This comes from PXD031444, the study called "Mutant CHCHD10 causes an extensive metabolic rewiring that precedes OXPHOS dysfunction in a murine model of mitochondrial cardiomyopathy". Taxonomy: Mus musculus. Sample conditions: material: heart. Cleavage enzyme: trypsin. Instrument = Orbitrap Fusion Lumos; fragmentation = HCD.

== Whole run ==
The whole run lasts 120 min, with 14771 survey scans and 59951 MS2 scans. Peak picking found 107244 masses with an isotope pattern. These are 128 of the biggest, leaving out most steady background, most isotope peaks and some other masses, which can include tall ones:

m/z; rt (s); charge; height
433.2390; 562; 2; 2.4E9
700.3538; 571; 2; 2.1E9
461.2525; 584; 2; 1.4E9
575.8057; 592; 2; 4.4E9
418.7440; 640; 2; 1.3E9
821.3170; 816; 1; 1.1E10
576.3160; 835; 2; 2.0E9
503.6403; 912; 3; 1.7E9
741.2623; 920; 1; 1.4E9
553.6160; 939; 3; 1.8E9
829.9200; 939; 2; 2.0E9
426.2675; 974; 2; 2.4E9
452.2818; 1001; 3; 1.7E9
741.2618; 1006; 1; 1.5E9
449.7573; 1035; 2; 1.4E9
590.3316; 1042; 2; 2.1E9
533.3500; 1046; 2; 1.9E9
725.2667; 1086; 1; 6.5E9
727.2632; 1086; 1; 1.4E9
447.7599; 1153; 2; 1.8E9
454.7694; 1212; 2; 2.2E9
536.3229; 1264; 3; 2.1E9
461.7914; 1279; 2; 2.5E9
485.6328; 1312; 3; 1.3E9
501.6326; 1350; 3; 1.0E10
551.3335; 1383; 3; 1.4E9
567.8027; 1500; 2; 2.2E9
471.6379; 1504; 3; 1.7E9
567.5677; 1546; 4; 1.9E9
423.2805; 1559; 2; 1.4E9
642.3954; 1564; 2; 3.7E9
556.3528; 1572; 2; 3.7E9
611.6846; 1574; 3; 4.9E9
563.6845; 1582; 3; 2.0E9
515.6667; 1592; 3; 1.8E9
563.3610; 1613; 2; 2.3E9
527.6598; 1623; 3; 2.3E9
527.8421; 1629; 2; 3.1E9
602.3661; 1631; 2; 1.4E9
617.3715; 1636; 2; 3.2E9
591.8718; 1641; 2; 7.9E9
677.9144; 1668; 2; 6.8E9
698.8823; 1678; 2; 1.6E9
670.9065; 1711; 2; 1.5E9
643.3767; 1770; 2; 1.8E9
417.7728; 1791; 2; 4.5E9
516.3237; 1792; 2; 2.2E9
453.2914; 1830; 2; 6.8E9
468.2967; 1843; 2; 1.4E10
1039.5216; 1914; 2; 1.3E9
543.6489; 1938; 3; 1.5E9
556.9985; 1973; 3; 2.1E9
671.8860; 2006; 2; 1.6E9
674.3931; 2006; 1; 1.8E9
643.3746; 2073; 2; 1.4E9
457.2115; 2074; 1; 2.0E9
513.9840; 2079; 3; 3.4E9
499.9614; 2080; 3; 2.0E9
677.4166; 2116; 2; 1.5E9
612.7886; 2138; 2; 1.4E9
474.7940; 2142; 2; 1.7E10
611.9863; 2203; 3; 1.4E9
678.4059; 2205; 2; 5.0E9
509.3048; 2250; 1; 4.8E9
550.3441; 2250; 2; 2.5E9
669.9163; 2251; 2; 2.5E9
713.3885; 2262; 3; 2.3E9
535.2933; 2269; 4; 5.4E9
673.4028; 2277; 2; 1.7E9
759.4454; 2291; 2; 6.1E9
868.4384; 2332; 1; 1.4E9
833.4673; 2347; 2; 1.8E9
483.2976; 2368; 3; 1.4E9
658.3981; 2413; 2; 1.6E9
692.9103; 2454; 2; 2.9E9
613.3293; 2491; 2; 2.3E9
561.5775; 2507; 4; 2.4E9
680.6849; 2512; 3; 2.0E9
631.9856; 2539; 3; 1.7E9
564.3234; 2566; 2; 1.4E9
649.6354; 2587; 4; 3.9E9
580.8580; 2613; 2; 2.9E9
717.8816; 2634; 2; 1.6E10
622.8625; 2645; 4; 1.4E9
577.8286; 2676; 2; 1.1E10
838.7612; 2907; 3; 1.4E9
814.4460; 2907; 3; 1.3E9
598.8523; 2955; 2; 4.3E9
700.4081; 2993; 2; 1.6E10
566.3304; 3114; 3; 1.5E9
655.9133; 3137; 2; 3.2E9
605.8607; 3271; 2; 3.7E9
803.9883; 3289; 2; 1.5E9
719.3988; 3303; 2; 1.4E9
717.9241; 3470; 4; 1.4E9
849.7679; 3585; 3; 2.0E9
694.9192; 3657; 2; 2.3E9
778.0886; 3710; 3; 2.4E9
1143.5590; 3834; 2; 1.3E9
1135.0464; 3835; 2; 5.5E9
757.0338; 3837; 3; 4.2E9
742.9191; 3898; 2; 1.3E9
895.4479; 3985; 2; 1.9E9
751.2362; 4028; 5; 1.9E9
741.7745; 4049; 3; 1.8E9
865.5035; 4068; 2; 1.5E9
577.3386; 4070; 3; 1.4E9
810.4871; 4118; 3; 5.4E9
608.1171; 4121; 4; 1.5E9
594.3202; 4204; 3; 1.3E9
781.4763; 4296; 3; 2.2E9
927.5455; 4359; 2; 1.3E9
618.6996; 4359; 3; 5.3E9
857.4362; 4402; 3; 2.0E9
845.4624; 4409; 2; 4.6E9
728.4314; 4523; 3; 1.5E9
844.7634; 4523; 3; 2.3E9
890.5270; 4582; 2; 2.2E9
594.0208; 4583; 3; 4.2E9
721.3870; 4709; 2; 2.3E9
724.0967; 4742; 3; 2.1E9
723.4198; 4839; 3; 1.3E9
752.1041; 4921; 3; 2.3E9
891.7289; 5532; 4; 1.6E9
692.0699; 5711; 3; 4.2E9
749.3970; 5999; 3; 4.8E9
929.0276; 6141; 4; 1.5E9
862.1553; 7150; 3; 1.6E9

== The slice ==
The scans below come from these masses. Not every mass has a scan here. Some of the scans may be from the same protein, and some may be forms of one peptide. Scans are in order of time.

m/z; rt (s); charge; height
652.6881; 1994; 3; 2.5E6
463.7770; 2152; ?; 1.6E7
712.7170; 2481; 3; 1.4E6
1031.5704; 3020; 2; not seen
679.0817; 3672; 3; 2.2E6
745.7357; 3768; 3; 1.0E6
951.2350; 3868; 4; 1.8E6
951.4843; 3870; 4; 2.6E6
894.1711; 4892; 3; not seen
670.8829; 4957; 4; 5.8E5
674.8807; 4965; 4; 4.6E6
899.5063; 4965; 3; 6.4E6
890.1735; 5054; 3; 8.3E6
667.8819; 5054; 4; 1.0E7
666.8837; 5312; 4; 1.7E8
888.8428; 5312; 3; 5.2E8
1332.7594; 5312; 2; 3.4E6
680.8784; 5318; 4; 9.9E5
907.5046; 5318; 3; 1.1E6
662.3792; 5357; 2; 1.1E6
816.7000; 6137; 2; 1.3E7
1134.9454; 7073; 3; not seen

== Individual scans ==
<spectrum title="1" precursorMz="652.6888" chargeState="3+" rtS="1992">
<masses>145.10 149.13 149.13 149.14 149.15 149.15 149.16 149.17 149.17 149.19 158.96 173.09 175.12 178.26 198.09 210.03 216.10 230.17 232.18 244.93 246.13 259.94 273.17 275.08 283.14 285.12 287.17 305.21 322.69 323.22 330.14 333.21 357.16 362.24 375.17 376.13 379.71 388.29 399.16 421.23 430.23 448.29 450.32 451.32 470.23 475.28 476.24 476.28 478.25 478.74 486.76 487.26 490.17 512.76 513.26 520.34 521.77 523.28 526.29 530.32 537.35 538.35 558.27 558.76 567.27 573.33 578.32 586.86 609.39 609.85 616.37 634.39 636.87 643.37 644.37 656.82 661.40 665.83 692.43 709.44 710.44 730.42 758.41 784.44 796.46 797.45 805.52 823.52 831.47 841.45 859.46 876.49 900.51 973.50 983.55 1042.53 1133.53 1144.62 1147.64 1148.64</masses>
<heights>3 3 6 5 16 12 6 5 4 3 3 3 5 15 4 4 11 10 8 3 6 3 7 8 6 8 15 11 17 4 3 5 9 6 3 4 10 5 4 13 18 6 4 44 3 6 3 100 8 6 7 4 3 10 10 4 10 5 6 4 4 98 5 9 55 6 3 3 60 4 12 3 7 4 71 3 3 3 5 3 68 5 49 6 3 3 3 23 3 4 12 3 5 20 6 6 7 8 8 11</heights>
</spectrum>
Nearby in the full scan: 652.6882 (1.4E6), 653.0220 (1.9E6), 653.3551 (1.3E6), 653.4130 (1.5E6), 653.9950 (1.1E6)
Best match: (+304.21)-GNPANTNC(+57.02)LTASK(+304.21) 0.99
Source protein: Malate dehydrogenase, cytoplasmic (Mdh1, P14152)
Identified fragments: TA-28 internal = 145.10; TA internal = 173.09; NT-18 internal = 198.09; NT internal = 216.10; NC(+57.02) internal = 275.08; NPA internal = 283.14; tag ion = 305.21; NTN internal = 330.14; C(+57.02)LT-18 internal = 357.16; b1 = 362.24; C(+57.02)LT internal = 375.17; TNC(+57.02) internal = 376.13; a2 = 448.29; y1 = 451.32; b2 = 476.28; NTNC(+57.02) internal = 490.17; y2-18 = 520.34; y2 = 538.35; b3 = 573.33; y3 = 609.39; a4 = 616.37; b4 = 644.37; y4-18 = 692.43; y4 = 710.44; a5 = 730.42; b5 = 758.41; y5-18 = 805.52; y5 = 823.52; a6 = 831.47; b6-18 = 841.45; b6 = 859.46; b7 = 973.50; y6 = 983.55; b8 = 1133.53

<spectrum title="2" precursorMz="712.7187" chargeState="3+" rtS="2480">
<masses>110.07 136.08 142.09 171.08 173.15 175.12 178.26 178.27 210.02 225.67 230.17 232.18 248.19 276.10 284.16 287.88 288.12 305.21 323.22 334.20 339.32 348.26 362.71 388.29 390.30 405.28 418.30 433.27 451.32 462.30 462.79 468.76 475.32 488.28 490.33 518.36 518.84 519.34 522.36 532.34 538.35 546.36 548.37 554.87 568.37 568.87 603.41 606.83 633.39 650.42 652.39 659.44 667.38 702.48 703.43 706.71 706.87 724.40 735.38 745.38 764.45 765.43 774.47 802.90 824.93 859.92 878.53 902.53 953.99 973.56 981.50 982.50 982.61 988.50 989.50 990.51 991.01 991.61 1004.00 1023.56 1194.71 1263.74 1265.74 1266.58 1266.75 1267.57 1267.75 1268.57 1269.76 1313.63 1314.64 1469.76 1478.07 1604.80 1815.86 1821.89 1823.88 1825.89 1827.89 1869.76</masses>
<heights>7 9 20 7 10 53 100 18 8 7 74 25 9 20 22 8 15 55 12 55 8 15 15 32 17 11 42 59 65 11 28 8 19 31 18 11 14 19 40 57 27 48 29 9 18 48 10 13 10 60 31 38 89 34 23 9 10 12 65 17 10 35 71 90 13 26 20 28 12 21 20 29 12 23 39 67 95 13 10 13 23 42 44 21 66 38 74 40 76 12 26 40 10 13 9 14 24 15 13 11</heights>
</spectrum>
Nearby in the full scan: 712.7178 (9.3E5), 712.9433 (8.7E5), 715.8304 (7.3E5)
Best match: no reliable match

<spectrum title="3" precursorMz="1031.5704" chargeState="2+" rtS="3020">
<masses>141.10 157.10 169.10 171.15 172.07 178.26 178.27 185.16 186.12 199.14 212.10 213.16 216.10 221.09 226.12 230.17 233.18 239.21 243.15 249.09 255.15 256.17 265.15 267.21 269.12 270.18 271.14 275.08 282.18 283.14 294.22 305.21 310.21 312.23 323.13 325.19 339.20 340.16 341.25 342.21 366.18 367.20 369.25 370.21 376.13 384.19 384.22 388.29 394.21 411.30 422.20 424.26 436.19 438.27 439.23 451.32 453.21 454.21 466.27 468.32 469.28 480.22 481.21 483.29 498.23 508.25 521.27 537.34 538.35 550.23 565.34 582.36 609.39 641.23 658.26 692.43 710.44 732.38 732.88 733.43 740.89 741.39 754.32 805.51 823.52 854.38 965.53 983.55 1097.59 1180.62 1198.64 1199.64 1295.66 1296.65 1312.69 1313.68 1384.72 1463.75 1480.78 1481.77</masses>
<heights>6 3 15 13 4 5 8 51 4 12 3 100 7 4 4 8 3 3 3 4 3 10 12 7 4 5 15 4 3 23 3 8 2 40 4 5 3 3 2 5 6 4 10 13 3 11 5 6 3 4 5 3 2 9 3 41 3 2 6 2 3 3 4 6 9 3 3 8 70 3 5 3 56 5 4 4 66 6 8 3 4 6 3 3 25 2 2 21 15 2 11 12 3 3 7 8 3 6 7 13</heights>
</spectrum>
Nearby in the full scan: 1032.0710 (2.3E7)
Against scan 1, this peptide measures about 106.08 Da heavier. The peaks in common include that scan's y1, y2, y3, y4, y5 and y6. Moved by the same mass: that scan's b1 to 468.32 (b5 here), b2 to 582.36 (b6 here), b6 to 965.53 (b10 here).
Best match: VIVVGNPANTNC(+57.02)LTASK(+304.21) 0.99
Source protein: Malate dehydrogenase, cytoplasmic (Mdh1, P14152)
Identified fragments: PA-28 internal = 141.10; VG internal = 157.10; PA internal = 169.10; VV-28 internal = 171.15; GN internal = 172.07; a2 = 185.16; VV internal = 199.14; NP internal = 212.10; b2 = 213.16; NT internal = 216.10; VVG internal = 256.17; GNP internal = 269.12; VGN internal = 271.14; NC(+57.02) internal = 275.08; NPA internal = 283.14; b3-18 = 294.22; tag ion = 305.21; b3 = 312.23; GNPA internal = 340.16; IVVG internal = 369.25; VVGN internal = 370.21; TNC(+57.02) internal = 376.13; PANT internal = 384.19; b4 = 411.30; y1 = 451.32; b5 = 468.32; PANTN internal = 498.23; y2 = 538.35; b6-17 = 565.34; b6 = 582.36; y3 = 609.39; PANTNC(+57.02) internal = 658.26; y4-18 = 692.43; y4 = 710.44; y11-17^2 = 732.38; y11-17^2 iso1 = 732.88; b8-17 = 733.43; y11^2 = 740.89; y11^2 iso1 = 741.39; y5-18 = 805.51; y5 = 823.52; b10 = 965.53; y6 = 983.55; y7 = 1097.59; y8-18 = 1180.62; y8 = 1198.64; y8 iso1 = 1199.64; y9-17 = 1295.66; y9 = 1312.69; y9 iso1 = 1313.68; y11-17 = 1463.75; y11 = 1480.78

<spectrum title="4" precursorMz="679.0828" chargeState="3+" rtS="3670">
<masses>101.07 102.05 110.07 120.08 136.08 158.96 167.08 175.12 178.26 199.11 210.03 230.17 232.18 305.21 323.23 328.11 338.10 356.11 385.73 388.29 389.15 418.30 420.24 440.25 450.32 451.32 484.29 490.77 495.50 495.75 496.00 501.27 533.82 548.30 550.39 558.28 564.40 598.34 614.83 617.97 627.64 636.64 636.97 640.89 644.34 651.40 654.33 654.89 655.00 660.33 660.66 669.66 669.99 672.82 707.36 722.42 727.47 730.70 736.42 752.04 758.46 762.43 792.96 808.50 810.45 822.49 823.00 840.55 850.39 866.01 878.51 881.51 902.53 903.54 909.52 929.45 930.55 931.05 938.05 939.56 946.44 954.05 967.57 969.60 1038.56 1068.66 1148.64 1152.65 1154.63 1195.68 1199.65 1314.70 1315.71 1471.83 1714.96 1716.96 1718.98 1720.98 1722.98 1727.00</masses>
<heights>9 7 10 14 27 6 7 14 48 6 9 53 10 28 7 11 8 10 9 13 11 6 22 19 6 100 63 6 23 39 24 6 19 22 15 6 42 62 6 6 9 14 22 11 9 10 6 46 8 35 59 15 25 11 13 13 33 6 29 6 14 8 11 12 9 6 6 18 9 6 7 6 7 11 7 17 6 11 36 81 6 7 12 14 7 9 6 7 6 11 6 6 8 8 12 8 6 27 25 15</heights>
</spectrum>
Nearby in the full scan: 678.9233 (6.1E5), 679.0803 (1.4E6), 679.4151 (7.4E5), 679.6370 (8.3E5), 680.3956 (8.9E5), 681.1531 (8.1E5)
Best match: (+304.21)-DK(+304.21)DVELYLK(+304.21) 0.99
Source protein: TBC1 domain family member 13 (Tbc1d13, Q8R3D1)
Identified fragments: immonium E = 102.05; immonium Y = 136.08; tag ion = 305.21; b1 = 420.24; y1 = 451.32; b3^2 = 484.29; b4^2 = 533.82; y2 = 564.40; b5^2 = 598.34; b6^2 = 654.89; y3 = 727.47; b7^2 = 736.42; b8^2 = 792.96; y8^2 = 808.50; y4 = 840.55; b3 = 967.57; y5 = 969.60; y6 = 1068.66; b5 = 1195.68; b7 = 1471.83

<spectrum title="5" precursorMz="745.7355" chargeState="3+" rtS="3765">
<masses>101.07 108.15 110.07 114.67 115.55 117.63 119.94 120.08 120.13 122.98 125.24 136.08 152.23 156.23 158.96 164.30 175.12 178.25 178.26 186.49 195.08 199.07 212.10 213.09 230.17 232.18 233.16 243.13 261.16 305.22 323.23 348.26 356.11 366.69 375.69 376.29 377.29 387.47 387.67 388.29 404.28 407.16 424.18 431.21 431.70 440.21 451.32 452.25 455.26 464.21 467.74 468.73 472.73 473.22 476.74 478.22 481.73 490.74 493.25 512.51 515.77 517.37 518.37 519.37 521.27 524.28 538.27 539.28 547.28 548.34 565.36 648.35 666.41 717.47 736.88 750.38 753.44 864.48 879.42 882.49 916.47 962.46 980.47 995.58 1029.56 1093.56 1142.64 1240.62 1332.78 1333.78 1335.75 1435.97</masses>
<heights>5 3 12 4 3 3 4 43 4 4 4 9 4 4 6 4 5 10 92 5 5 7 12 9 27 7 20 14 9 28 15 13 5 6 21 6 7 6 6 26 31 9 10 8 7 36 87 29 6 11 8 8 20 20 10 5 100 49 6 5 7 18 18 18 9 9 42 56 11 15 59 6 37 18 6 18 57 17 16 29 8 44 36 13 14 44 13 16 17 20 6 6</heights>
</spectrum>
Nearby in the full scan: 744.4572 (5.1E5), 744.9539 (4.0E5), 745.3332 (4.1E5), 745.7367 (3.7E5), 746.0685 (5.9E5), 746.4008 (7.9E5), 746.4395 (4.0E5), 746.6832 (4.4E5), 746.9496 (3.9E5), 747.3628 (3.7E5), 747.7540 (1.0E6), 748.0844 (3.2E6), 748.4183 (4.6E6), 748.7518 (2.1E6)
Best match: (+304.21)-M(+15.99)SPNETLFLESTNK(+304.21) 0.99
Source protein: Ras-related GTP-binding protein C (Rragc, Q99K70)
Identified fragments: immonium F = 120.08; tag ion = 305.22; y1 = 451.32; b1 = 452.25; b2-18 = 521.27; b2 = 539.28; y2-17 = 548.34; y2 = 565.36; y3 = 666.41; b4 = 750.38; y4 = 753.44; y5-18 = 864.48; b5 = 879.42; y5 = 882.49; b6-64 = 916.47; b6-18 = 962.46; b6 = 980.47; y6 = 995.58; b7-64 = 1029.56; b7 = 1093.56; y7 = 1142.64; b8 = 1240.62

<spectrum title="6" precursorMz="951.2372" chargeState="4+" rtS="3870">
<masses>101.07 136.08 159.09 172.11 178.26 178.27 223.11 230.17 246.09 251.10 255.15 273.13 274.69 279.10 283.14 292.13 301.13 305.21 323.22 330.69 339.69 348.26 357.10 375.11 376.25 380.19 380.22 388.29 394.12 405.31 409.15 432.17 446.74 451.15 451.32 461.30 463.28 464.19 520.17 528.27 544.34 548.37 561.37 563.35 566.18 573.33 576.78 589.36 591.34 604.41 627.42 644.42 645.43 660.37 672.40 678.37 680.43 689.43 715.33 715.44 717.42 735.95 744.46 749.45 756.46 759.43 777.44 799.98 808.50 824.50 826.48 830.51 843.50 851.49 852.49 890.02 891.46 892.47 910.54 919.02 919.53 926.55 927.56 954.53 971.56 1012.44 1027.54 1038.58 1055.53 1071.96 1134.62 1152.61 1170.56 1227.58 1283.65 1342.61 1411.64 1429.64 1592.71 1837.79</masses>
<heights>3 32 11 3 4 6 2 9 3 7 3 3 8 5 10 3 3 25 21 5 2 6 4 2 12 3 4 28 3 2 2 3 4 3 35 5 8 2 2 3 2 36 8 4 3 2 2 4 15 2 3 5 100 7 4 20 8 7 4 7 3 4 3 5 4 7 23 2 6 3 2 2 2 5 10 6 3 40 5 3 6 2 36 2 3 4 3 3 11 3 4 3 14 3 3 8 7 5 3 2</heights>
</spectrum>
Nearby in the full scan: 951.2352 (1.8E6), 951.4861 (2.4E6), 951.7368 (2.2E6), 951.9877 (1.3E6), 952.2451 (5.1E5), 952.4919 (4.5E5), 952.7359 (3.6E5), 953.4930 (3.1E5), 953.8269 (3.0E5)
Best match: (+304.21)-ASQSVDYDGDSYMNWYQQK(+304.21)PGQPPK(+304.21) 0.90
Source protein: Ig kappa chain V-III region PC 7769 (P01669)
Identified fragments: immonium Q = 101.07; immonium Y = 136.08; immonium W = 159.09; SY-28 internal = 223.11; MN internal = 246.09; SY internal = 251.10; NW-28 internal = 273.13; y2^2 = 274.69; DY internal = 279.10; PGQ internal = 283.14; YQ internal = 292.13; NW internal = 301.13; tag ion = 305.21; y3^2 = 323.22; a1 = 348.26; DGDS internal = 375.11; b1 = 376.25; PGQP internal = 380.19; DYD internal = 394.12; YMN internal = 409.15; MNW internal = 432.17; DYDG internal = 451.15; y1 = 451.32; b2 = 463.28; NWY internal = 464.19; y2 = 548.37; QK(+304.21) internal = 561.37; a3 = 563.35; b3-18 = 573.33; b3 = 591.34; y3-18 = 627.42; y3 = 645.43; b4-18 = 660.37; b4 = 678.37; y7^2 = 680.43; QQK(+304.21) internal = 689.43; QK(+304.21)PG internal = 715.44; y8-17^2 = 735.95; y8^2 = 744.46; a5 = 749.45; y4-17 = 756.46; b5-18 = 759.43; b5 = 777.44; y9-17^2 = 799.98; y9^2 = 808.50; y5 = 830.51; YQQK(+304.21) internal = 852.49; y10^2 = 890.02; b6 = 892.47; y6-17 = 910.54; y6 = 927.56; a7 = 1027.54; b7 = 1055.53; b8 = 1170.56; b9 = 1227.58; b10 = 1342.61; b11-18 = 1411.64; b11 = 1429.64; b12 = 1592.71; b14 = 1837.79

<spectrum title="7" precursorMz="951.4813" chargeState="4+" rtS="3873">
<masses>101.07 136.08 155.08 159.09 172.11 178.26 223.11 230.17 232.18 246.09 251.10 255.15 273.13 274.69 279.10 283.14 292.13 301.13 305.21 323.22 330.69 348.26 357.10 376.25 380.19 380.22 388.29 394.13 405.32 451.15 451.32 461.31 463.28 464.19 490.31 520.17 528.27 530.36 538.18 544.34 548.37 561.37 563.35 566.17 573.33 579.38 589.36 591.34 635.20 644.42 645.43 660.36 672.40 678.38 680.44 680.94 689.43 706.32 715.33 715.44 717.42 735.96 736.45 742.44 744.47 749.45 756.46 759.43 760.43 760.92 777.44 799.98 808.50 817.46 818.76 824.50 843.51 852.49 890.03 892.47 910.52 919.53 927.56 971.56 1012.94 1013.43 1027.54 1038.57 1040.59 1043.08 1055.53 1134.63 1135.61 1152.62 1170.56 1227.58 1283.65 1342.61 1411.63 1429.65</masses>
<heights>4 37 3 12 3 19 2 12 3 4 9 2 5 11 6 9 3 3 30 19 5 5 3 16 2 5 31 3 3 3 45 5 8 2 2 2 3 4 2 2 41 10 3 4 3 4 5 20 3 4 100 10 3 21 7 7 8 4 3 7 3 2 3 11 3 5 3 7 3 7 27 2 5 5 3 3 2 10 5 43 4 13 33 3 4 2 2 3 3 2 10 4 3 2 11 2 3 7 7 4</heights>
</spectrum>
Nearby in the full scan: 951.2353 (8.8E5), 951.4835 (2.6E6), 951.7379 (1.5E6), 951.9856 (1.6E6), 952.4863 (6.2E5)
Best match: (+304.21)-ASQSVDYDGDSYMNWYQQK(+304.21)PGQPPK(+304.21) at M+1 0.75; alternatively (+304.21)-ASQSVDYDGDSYMN(+0.98)WYQQK(+304.21)PGQPPK(+304.21) 0.25
Either deamidation, or the instrument picked a heavier isotope.
Source protein: Ig kappa chain V-III region PC 7769 (P01669)
Identified fragments for the leading candidate: immonium Q = 101.07; immonium Y = 136.08; PG internal = 155.08; immonium W = 159.09; SY-28 internal = 223.11; MN internal = 246.09; SY internal = 251.10; NW-28 internal = 273.13; y2^2 = 274.69; DY internal = 279.10; PGQ internal = 283.14; YQ internal = 292.13; NW internal = 301.13; tag ion = 305.21; y3^2 = 323.22; a1 = 348.26; b1 = 376.25; PGQP internal = 380.19; DYD internal = 394.13; DYDG internal = 451.15; y1 = 451.32; b2 = 463.28; NWY internal = 464.19; y2-18 = 530.36; y2 = 548.37; QK(+304.21) internal = 561.37; a3 = 563.35; b3-18 = 573.33; b3 = 591.34; y3 = 645.43; b4-18 = 660.36; b4 = 678.38; y7^2 = 680.44; y7^2 iso1 = 680.94; QQK(+304.21) internal = 689.43; QK(+304.21)PG internal = 715.44; y8-17^2 = 735.96; y8-17^2 iso1 = 736.45; y8^2 = 744.47; a5 = 749.45; y4-17 = 756.46; b5-18 = 759.43; b5 = 777.44; y9-17^2 = 799.98; y9^2 = 808.50; YQQK(+304.21) internal = 852.49; y10^2 = 890.03; b6 = 892.47; y6-17 = 910.52; y6 = 927.56; a7 = 1027.54; b7 = 1055.53; b8 = 1170.56; b9 = 1227.58; b10 = 1342.61; b11-18 = 1411.63; b11 = 1429.65

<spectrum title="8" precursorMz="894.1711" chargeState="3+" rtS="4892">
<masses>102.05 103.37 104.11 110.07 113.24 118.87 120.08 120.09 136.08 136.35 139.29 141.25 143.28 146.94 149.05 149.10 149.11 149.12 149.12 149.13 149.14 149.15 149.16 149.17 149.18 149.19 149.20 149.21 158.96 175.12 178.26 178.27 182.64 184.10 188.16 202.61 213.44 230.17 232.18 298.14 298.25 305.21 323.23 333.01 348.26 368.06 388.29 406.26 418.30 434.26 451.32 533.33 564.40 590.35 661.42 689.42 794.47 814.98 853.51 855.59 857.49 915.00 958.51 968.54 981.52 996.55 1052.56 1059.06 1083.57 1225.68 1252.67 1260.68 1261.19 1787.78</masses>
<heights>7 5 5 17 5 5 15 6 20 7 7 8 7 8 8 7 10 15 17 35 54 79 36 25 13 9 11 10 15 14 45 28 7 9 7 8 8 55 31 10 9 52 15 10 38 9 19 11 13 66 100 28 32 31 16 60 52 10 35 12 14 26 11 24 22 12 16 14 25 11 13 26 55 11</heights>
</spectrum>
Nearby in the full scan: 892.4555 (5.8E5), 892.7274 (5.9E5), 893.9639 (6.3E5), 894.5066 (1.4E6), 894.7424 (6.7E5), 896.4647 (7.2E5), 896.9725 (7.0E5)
Best match: (+304.21)-EVGVYEALK(+304.21)DDSW(+15.99)LK(+304.21) 0.75
Source protein: Malate dehydrogenase, cytoplasmic (Mdh1, P14152), if the peptide is right
Identified fragments: immonium E = 102.05; immonium Y = 136.08; tag ion = 305.21; a1 = 406.26; b1 = 434.26; y1 = 451.32; b2 = 533.33; y2 = 564.40; b3 = 590.35; a4 = 661.42; b4 = 689.42; y8^2 = 814.98; y4 = 853.51; y5 = 968.54; b6 = 981.52; y11^2 = 996.55; b7 = 1052.56; b13^2 = 1059.06; y6 = 1083.57

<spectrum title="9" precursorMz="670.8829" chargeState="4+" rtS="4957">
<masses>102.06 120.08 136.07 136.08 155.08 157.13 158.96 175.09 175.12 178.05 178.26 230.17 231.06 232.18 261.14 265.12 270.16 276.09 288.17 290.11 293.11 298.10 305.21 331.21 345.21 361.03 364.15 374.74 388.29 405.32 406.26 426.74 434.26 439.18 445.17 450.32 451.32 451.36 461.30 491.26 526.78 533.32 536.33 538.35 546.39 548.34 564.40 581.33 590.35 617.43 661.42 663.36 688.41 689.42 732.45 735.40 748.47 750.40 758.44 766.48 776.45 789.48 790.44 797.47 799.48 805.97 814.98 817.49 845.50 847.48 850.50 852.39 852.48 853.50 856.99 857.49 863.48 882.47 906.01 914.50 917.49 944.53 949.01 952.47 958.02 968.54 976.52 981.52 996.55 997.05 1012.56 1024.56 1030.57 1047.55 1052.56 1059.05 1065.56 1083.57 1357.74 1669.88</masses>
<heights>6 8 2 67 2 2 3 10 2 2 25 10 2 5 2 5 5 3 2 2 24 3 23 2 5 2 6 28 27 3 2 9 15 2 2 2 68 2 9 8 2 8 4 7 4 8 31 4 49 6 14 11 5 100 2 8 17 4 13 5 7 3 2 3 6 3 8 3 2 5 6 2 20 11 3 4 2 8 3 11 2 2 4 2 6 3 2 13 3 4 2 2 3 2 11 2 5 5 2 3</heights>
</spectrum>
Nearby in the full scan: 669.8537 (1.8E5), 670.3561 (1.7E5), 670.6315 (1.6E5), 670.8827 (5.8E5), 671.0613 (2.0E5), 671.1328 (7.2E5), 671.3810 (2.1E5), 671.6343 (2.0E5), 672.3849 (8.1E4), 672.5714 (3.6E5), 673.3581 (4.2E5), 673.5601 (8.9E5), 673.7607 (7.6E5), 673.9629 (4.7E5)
Best match: (+304.21)-EVGVYEALK(+304.21)DDSW(+15.99)LK(+304.21) 0.90
Source protein: Malate dehydrogenase, cytoplasmic (Mdh1, P14152)
Identified fragments: immonium E = 102.06; immonium Y = 136.08; DD internal = 231.06; YE-28 internal = 265.12; SW(+15.99) internal = 290.11; YE internal = 293.11; tag ion = 305.21; YEA internal = 364.15; a1 = 406.26; b1 = 434.26; y1 = 451.32; b2 = 533.32; y2-18 = 546.39; K(+304.21)D internal = 548.34; y2 = 564.40; b3 = 590.35; ALK(+304.21) internal = 617.43; a4 = 661.42; K(+304.21)DD internal = 663.36; b4 = 689.42; ALK(+304.21)D internal = 732.45; y3-18 = 748.47; K(+304.21)DDS internal = 750.40; y7^2 = 758.44; y3 = 766.48; LK(+304.21)DD internal = 776.45; b9^2 = 799.48; y8-18^2 = 805.97; y8^2 = 814.98; y9^2 = 850.50; b5 = 852.48; b10^2 = 856.99; b10^2 iso1 = 857.49; y10-18^2 = 906.01; b11^2 = 914.50; b12-18^2 = 949.01; b12^2 = 958.02; y5 = 968.54; b6 = 981.52; y11^2 = 996.55; y11^2 iso1 = 997.05; a7 = 1024.56; b7 = 1052.56; b13^2 = 1059.05; y6-18 = 1065.56; y6 = 1083.57

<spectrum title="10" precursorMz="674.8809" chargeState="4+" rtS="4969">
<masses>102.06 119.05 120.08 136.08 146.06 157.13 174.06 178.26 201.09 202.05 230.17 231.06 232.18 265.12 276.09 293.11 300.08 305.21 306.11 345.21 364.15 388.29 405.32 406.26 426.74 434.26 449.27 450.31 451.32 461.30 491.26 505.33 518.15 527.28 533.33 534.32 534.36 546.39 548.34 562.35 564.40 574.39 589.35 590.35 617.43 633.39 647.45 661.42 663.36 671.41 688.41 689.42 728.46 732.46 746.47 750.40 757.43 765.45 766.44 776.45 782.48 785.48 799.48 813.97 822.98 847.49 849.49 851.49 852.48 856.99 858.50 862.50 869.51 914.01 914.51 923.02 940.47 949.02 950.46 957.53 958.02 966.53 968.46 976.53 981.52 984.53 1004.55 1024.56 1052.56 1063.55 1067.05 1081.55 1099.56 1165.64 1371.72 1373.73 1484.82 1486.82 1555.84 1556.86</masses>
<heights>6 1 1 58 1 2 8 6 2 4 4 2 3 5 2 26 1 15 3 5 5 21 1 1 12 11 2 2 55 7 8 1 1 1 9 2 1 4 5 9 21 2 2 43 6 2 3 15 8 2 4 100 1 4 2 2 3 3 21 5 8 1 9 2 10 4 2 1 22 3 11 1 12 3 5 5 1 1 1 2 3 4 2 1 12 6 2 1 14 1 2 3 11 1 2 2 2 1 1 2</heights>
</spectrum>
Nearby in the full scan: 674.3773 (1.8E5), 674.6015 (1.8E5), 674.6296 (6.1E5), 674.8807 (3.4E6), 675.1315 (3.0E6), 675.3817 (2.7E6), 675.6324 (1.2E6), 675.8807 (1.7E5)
Relative to scan 9, this peptide measures about 15.99 Da heavier. Shared peaks include that scan's b6, b7, b9^2, b10^2, b11^2, b12^2, y1 and y2. Moved by the same mass, divided by the ion's charge: that scan's b13^2 to 1067.05, y3 to 782.48, y5 to 984.53, y6 to 1099.56, y7^2 to 766.44.
Best match: (+304.21)-EVGVYEALK(+304.21)DDSW(+31.99)LK(+304.21) 0.90
Source protein: Malate dehydrogenase, cytoplasmic (Mdh1, P14152)
Identified fragments: immonium E = 102.06; immonium Y = 136.08; EA internal = 201.09; DD internal = 231.06; YE-28 internal = 265.12; YE internal = 293.11; tag ion = 305.21; SW(+31.99) internal = 306.11; YEA internal = 364.15; a1 = 406.26; y4-17^2 = 426.74; b1 = 434.26; y1 = 451.32; a2 = 505.33; b2 = 533.33; y2-18 = 546.39; K(+304.21)D internal = 548.34; a3 = 562.35; y2 = 564.40; b3 = 590.35; ALK(+304.21) internal = 617.43; a4 = 661.42; K(+304.21)DD internal = 663.36; b4-18 = 671.41; b4 = 689.42; ALK(+304.21)D internal = 732.46; EALK(+304.21) internal = 746.47; K(+304.21)DDS internal = 750.40; y7-18^2 = 757.43; y3-17 = 765.45; y7^2 = 766.44; LK(+304.21)DD internal = 776.45; y3 = 782.48; b9^2 = 799.48; y8-18^2 = 813.97; y8^2 = 822.98; y9-18^2 = 849.49; b5 = 852.48; b10^2 = 856.99; y9^2 = 858.50; y4 = 869.51; y10-18^2 = 914.01; b11^2 = 914.51; y10^2 = 923.02; b12-18^2 = 949.02; b12^2 = 958.02; y5-18 = 966.53; b6 = 981.52; y5 = 984.53; y11^2 = 1004.55; a7 = 1024.56; b7 = 1052.56; b13^2 = 1067.05; y6-18 = 1081.55; y6 = 1099.56; b8 = 1165.64

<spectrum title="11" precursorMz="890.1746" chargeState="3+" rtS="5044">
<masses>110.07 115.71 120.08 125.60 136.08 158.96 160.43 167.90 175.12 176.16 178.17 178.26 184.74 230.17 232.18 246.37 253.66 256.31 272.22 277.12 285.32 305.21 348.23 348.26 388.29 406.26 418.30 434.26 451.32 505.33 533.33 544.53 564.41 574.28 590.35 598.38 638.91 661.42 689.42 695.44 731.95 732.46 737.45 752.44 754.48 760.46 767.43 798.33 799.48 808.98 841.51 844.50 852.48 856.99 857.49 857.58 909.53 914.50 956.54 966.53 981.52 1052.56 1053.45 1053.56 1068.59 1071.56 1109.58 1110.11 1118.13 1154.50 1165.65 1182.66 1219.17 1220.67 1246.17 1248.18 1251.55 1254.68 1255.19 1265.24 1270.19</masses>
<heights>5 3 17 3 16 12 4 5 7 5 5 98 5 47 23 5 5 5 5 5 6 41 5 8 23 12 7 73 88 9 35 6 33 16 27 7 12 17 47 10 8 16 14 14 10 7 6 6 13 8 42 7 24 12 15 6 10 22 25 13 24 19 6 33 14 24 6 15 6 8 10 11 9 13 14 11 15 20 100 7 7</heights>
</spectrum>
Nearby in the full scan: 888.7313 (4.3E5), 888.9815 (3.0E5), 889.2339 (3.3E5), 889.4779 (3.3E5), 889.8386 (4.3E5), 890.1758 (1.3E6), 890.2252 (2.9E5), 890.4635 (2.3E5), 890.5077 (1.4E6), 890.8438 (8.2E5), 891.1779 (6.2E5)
Against scan 9, the neutral mass is about 12.00 Da lighter. Recurring here: scan 9's b5, b6, b7, b9^2, b10^2, b11^2, y1 and y2. Moved by the same mass, divided by the ion's charge: that scan's y3 to 754.48, y5 to 956.54, y6 to 1071.56, y7^2 to 752.44, y8^2 to 808.98.
Best match: (+304.21)-EVGVYEALK(+304.21)DDSW(+3.99)LK(+304.21) 0.90
Source protein: Malate dehydrogenase, cytoplasmic (Mdh1, P14152)
Identified fragments: immonium Y = 136.08; tag ion = 305.21; a1 = 406.26; b1 = 434.26; y1 = 451.32; a2 = 505.33; b2 = 533.33; y2 = 564.41; b3 = 590.35; a4 = 661.42; b4 = 689.42; ALK(+304.21)D internal = 732.46; y3-17 = 737.45; y7^2 = 752.44; y3 = 754.48; b9^2 = 799.48; y8^2 = 808.98; y4 = 841.51; y9^2 = 844.50; b5 = 852.48; b10^2 = 856.99; b10^2 iso1 = 857.49; b11^2 = 914.50; y5 = 956.54; b6 = 981.52; b7 = 1052.56; y6-18 = 1053.56; y13^2 = 1068.59; y6 = 1071.56; y14^2 = 1118.13; b8 = 1165.65

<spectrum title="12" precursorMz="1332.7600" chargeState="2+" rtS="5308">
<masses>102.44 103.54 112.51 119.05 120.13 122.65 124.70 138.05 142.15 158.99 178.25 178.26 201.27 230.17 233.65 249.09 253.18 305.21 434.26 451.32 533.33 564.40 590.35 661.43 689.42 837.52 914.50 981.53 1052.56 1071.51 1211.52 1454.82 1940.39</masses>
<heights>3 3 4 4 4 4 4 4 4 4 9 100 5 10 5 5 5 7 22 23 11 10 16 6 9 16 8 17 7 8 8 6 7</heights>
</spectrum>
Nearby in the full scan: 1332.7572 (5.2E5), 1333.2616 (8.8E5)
Compared with scan 11, the neutral mass is about 4.00 Da lighter. The peaks in common include that scan's b2, b3, b4, b6, b7, b11^2, y1 and y2. Shifted by that mass: that scan's y4 to 837.52.
Best match: (+304.21)-EVGVYEALK(+304.21)DDSWLK(+304.21) 0.99
Source protein: Malate dehydrogenase, cytoplasmic (Mdh1, P14152)
Identified fragments: tag ion = 305.21; b1 = 434.26; y1 = 451.32; b2 = 533.33; y2 = 564.40; b3 = 590.35; b4 = 689.42; y4 = 837.52; b11^2 = 914.50; b6 = 981.53; b7 = 1052.56

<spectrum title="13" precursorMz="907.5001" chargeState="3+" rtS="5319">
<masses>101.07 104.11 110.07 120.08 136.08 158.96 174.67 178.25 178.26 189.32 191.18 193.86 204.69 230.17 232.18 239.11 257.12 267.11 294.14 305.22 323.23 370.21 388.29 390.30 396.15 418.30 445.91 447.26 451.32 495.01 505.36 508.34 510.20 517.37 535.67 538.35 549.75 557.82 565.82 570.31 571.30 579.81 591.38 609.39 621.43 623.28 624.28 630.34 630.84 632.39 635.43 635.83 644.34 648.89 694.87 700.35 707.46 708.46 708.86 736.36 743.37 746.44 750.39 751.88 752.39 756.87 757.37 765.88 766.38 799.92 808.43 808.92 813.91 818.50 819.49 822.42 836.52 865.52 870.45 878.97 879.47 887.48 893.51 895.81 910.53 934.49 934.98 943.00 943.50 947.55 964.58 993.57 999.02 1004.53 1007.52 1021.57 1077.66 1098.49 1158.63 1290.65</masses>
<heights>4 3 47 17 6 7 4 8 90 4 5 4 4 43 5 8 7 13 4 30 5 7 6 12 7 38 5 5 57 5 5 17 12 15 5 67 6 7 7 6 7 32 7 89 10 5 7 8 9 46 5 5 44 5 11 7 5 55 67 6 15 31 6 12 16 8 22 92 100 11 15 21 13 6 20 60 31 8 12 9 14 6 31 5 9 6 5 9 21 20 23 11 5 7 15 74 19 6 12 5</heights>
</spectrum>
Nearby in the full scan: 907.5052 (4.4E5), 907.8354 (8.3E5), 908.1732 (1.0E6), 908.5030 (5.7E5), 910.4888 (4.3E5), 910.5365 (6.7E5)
Best match: (+304.21)-LVDNFQHEENLLQQVASK(+304.21) 0.99
Source protein: E3 ubiquitin-protein ligase TRIP12 (Trip12, G5E870)
Identified fragments: immonium Q = 101.07; immonium H = 110.07; immonium F = 120.08; HE-28 internal = 239.11; QQ internal = 257.12; HE internal = 267.11; tag ion = 305.22; LQQ internal = 370.21; a1 = 390.30; HEE internal = 396.15; b1 = 418.30; y1 = 451.32; HEEN internal = 510.20; b2 = 517.37; y2 = 538.35; b7-17^2 = 571.30; b7^2 = 579.81; y3-18 = 591.38; y3 = 609.39; b3 = 632.39; b8-17^2 = 635.83; b8^2 = 644.34; b9-17^2 = 700.35; y4 = 708.46; b9^2 = 708.86; b4 = 746.44; b10-18^2 = 756.87; b10-17^2 = 757.37; b10^2 = 765.88; b10^2 iso1 = 766.38; b11-17^2 = 813.91; y5-18 = 818.50; y5-17 = 819.49; b11^2 = 822.42; y5 = 836.52; a5 = 865.52; b12-17^2 = 870.45; b12^2 = 878.97; b12^2 iso1 = 879.47; b5 = 893.51; b13-17^2 = 934.49; b13^2 = 943.00; y6-17 = 947.55; y6 = 964.58; a6 = 993.57; b6-17 = 1004.53; b6 = 1021.57; y7 = 1077.66; b7 = 1158.63

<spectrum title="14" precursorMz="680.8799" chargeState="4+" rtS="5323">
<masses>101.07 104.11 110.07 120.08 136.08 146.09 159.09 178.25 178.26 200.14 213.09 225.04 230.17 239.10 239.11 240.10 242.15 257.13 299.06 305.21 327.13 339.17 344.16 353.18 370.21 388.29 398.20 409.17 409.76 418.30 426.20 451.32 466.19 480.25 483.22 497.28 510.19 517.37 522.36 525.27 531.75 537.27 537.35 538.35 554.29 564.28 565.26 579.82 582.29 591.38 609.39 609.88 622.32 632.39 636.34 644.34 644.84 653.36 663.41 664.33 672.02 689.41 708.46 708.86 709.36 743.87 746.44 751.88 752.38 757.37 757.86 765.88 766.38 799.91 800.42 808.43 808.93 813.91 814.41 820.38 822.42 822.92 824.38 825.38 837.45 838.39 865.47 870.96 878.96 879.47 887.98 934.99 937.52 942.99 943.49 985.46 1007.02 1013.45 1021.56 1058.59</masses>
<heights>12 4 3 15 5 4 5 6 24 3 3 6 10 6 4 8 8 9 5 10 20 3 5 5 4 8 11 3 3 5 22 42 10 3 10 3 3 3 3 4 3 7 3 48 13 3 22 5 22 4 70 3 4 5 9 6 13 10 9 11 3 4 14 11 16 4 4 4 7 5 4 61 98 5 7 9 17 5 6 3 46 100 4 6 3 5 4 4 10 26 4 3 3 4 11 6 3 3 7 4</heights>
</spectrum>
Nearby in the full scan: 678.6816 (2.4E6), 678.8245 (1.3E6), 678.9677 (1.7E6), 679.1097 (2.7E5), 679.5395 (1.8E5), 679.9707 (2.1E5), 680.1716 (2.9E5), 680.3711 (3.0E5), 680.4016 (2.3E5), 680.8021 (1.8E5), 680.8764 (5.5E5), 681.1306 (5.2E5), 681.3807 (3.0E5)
Same neutral mass as scan 13, in a different charge state and at about the same time. Shared peaks include scan 13's b10^2, b11^2, b12^2, b13^2, y1, y2, y3 and y4.
Best match: (+304.21)-LVDNFQHEENLLQQVASK(+304.21) 0.99
Source protein: E3 ubiquitin-protein ligase TRIP12 (Trip12, G5E870)
Identified fragments: immonium Q = 101.07; immonium H = 110.07; immonium F = 120.08; tag ion = 305.21; LQQ internal = 370.21; y5-18^2 = 409.76; b1 = 418.30; y1 = 451.32; HEEN internal = 510.19; b2 = 517.37; y2 = 538.35; b7^2 = 579.82; y3-18 = 591.38; y3 = 609.39; b3 = 632.39; b8^2 = 644.34; y4 = 708.46; b9^2 = 708.86; b9^2 iso1 = 709.36; b4 = 746.44; b10-17^2 = 757.37; b10^2 = 765.88; b10^2 iso1 = 766.38; b11-17^2 = 813.91; b11-17^2 iso1 = 814.41; b11^2 = 822.42; b12^2 = 878.96; b13^2 = 942.99; b14^2 = 1007.02; b6 = 1021.56

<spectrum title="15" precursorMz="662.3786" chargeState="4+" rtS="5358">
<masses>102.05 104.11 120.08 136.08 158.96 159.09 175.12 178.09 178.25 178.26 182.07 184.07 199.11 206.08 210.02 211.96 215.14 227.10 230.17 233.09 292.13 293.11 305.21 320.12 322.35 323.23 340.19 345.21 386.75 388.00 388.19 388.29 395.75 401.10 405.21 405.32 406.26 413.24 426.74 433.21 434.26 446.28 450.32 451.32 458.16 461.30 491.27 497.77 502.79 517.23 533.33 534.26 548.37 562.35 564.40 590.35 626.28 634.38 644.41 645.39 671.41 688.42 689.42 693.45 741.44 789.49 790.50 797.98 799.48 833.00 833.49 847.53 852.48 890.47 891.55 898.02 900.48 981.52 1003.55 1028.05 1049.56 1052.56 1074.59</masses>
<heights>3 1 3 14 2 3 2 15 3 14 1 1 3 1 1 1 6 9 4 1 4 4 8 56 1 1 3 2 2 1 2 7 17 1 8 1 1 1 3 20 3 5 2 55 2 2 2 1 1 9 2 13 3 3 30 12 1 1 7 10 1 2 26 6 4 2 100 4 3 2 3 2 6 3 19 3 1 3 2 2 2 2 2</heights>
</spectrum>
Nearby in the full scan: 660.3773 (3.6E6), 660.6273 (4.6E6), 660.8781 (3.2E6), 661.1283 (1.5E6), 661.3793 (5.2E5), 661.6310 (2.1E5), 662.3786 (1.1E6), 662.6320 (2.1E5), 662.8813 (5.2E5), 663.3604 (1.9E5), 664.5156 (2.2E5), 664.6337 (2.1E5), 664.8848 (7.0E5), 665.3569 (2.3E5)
Best match: (+304.21)-EVGVYEALK(+304.21)D(-18.01)DSWLK(+304.21) 0.35; alternatively (+304.21)-EVGVYEALK(+304.21)DD(-18.01)SWLK(+304.21) 0.35; alternatively (+304.21)-EVGVYEALK(+304.21)DDS(-18.01)WLK(+304.21) 0.15
The site of the modification is ambiguous.
Source protein: Malate dehydrogenase, cytoplasmic (Mdh1, P14152)
Identified fragments for the leading candidate: immonium E = 102.05; immonium Y = 136.08; immonium W = 159.09; tag ion = 305.21; a1 = 406.26; b1 = 434.26; y1 = 451.32; b2 = 533.33; a3 = 562.35; y2 = 564.40; b3 = 590.35; b4-18 = 671.41; b4 = 689.42; y7^2 = 741.44; y8^2 = 797.98; b9^2 = 799.48; y9^2 = 833.49; b5 = 852.48; y10^2 = 898.02; b6 = 981.52; y6 = 1049.56; b7 = 1052.56

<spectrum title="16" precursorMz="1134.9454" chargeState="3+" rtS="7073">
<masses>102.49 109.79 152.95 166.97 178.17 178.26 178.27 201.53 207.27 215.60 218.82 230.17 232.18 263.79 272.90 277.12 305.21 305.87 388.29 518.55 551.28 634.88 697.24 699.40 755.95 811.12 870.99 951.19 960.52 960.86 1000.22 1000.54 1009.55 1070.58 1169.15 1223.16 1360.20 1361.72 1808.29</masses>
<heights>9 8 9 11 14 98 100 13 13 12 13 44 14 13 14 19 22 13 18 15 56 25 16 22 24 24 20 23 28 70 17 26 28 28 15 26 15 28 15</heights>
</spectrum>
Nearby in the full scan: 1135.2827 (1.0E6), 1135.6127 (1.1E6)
Best match: (+304.21)-MDLTAK(+304.21)ELTEEK(+304.21)ETAFEFLSSA 0.60
Source protein: Malate dehydrogenase, cytoplasmic (Mdh1, P14152), if the peptide is right
Identified fragments: tag ion = 305.21; b2 = 551.28; b6^2 = 634.88; b7^2 = 699.40; b8^2 = 755.95; b10^2 = 870.99; y19-17^2 = 1361.72

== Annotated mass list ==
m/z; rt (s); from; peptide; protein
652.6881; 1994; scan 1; (+304.21)-GNPANTNC(+57.02)LTASK(+304.21); Mdh1
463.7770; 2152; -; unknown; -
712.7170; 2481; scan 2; unknown; -
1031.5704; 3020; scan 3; VIVVGNPANTNC(+57.02)LTASK(+304.21); Mdh1
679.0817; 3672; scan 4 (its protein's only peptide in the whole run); (+304.21)-DK(+304.21)DVELYLK(+304.21); Tbc1d13 (rests on one peptide)
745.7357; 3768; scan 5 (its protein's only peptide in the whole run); (+304.21)-M(+15.99)SPNETLFLESTNK(+304.21); Rragc (rests on one peptide)
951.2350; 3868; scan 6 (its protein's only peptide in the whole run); (+304.21)-ASQSVDYDGDSYMNWYQQK(+304.21)PGQPPK(+304.21); Ig kappa chain V-III region PC 7769 (P01669) (rests on one peptide)
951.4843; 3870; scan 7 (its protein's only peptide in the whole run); (+304.21)-ASQSVDYDGDSYMNWYQQK(+304.21)PGQPPK(+304.21) at M+1 (uncertain); Ig kappa chain V-III region PC 7769 (P01669) (rests on one peptide)
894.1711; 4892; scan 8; (+304.21)-EVGVYEALK(+304.21)DDSW(+15.99)LK(+304.21) (uncertain); Mdh1, if the peptide is right
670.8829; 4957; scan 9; (+304.21)-EVGVYEALK(+304.21)DDSW(+15.99)LK(+304.21); Mdh1
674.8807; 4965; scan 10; (+304.21)-EVGVYEALK(+304.21)DDSW(+31.99)LK(+304.21); Mdh1
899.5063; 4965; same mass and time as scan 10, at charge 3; (+304.21)-EVGVYEALK(+304.21)DDSW(+31.99)LK(+304.21); Mdh1
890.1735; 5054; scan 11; (+304.21)-EVGVYEALK(+304.21)DDSW(+3.99)LK(+304.21); Mdh1
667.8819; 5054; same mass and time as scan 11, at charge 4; (+304.21)-EVGVYEALK(+304.21)DDSW(+3.99)LK(+304.21); Mdh1
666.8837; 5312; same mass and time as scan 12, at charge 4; (+304.21)-EVGVYEALK(+304.21)DDSWLK(+304.21); Mdh1
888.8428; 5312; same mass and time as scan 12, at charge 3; (+304.21)-EVGVYEALK(+304.21)DDSWLK(+304.21); Mdh1
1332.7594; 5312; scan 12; (+304.21)-EVGVYEALK(+304.21)DDSWLK(+304.21); Mdh1
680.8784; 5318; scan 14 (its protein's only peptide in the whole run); (+304.21)-LVDNFQHEENLLQQVASK(+304.21); Trip12 (rests on one peptide)
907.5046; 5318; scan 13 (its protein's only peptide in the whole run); (+304.21)-LVDNFQHEENLLQQVASK(+304.21); Trip12 (rests on one peptide)
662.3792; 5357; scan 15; (+304.21)-EVGVYEALK(+304.21)D(-18.01)DSWLK(+304.21) (site uncertain); Mdh1
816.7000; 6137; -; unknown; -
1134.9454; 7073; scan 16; (+304.21)-MDLTAK(+304.21)ELTEEK(+304.21)ETAFEFLSSA (uncertain); Mdh1, if the peptide is right

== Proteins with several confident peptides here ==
- Scans 1, 3, 9, 10, 11, 12 and 15: 3 peptides of Malate dehydrogenase, cytoplasmic (Mdh1, P14152). These scans cover residues 126-142 and 206-220 of its 334 residues. Scans 8 and 16 may belong here too.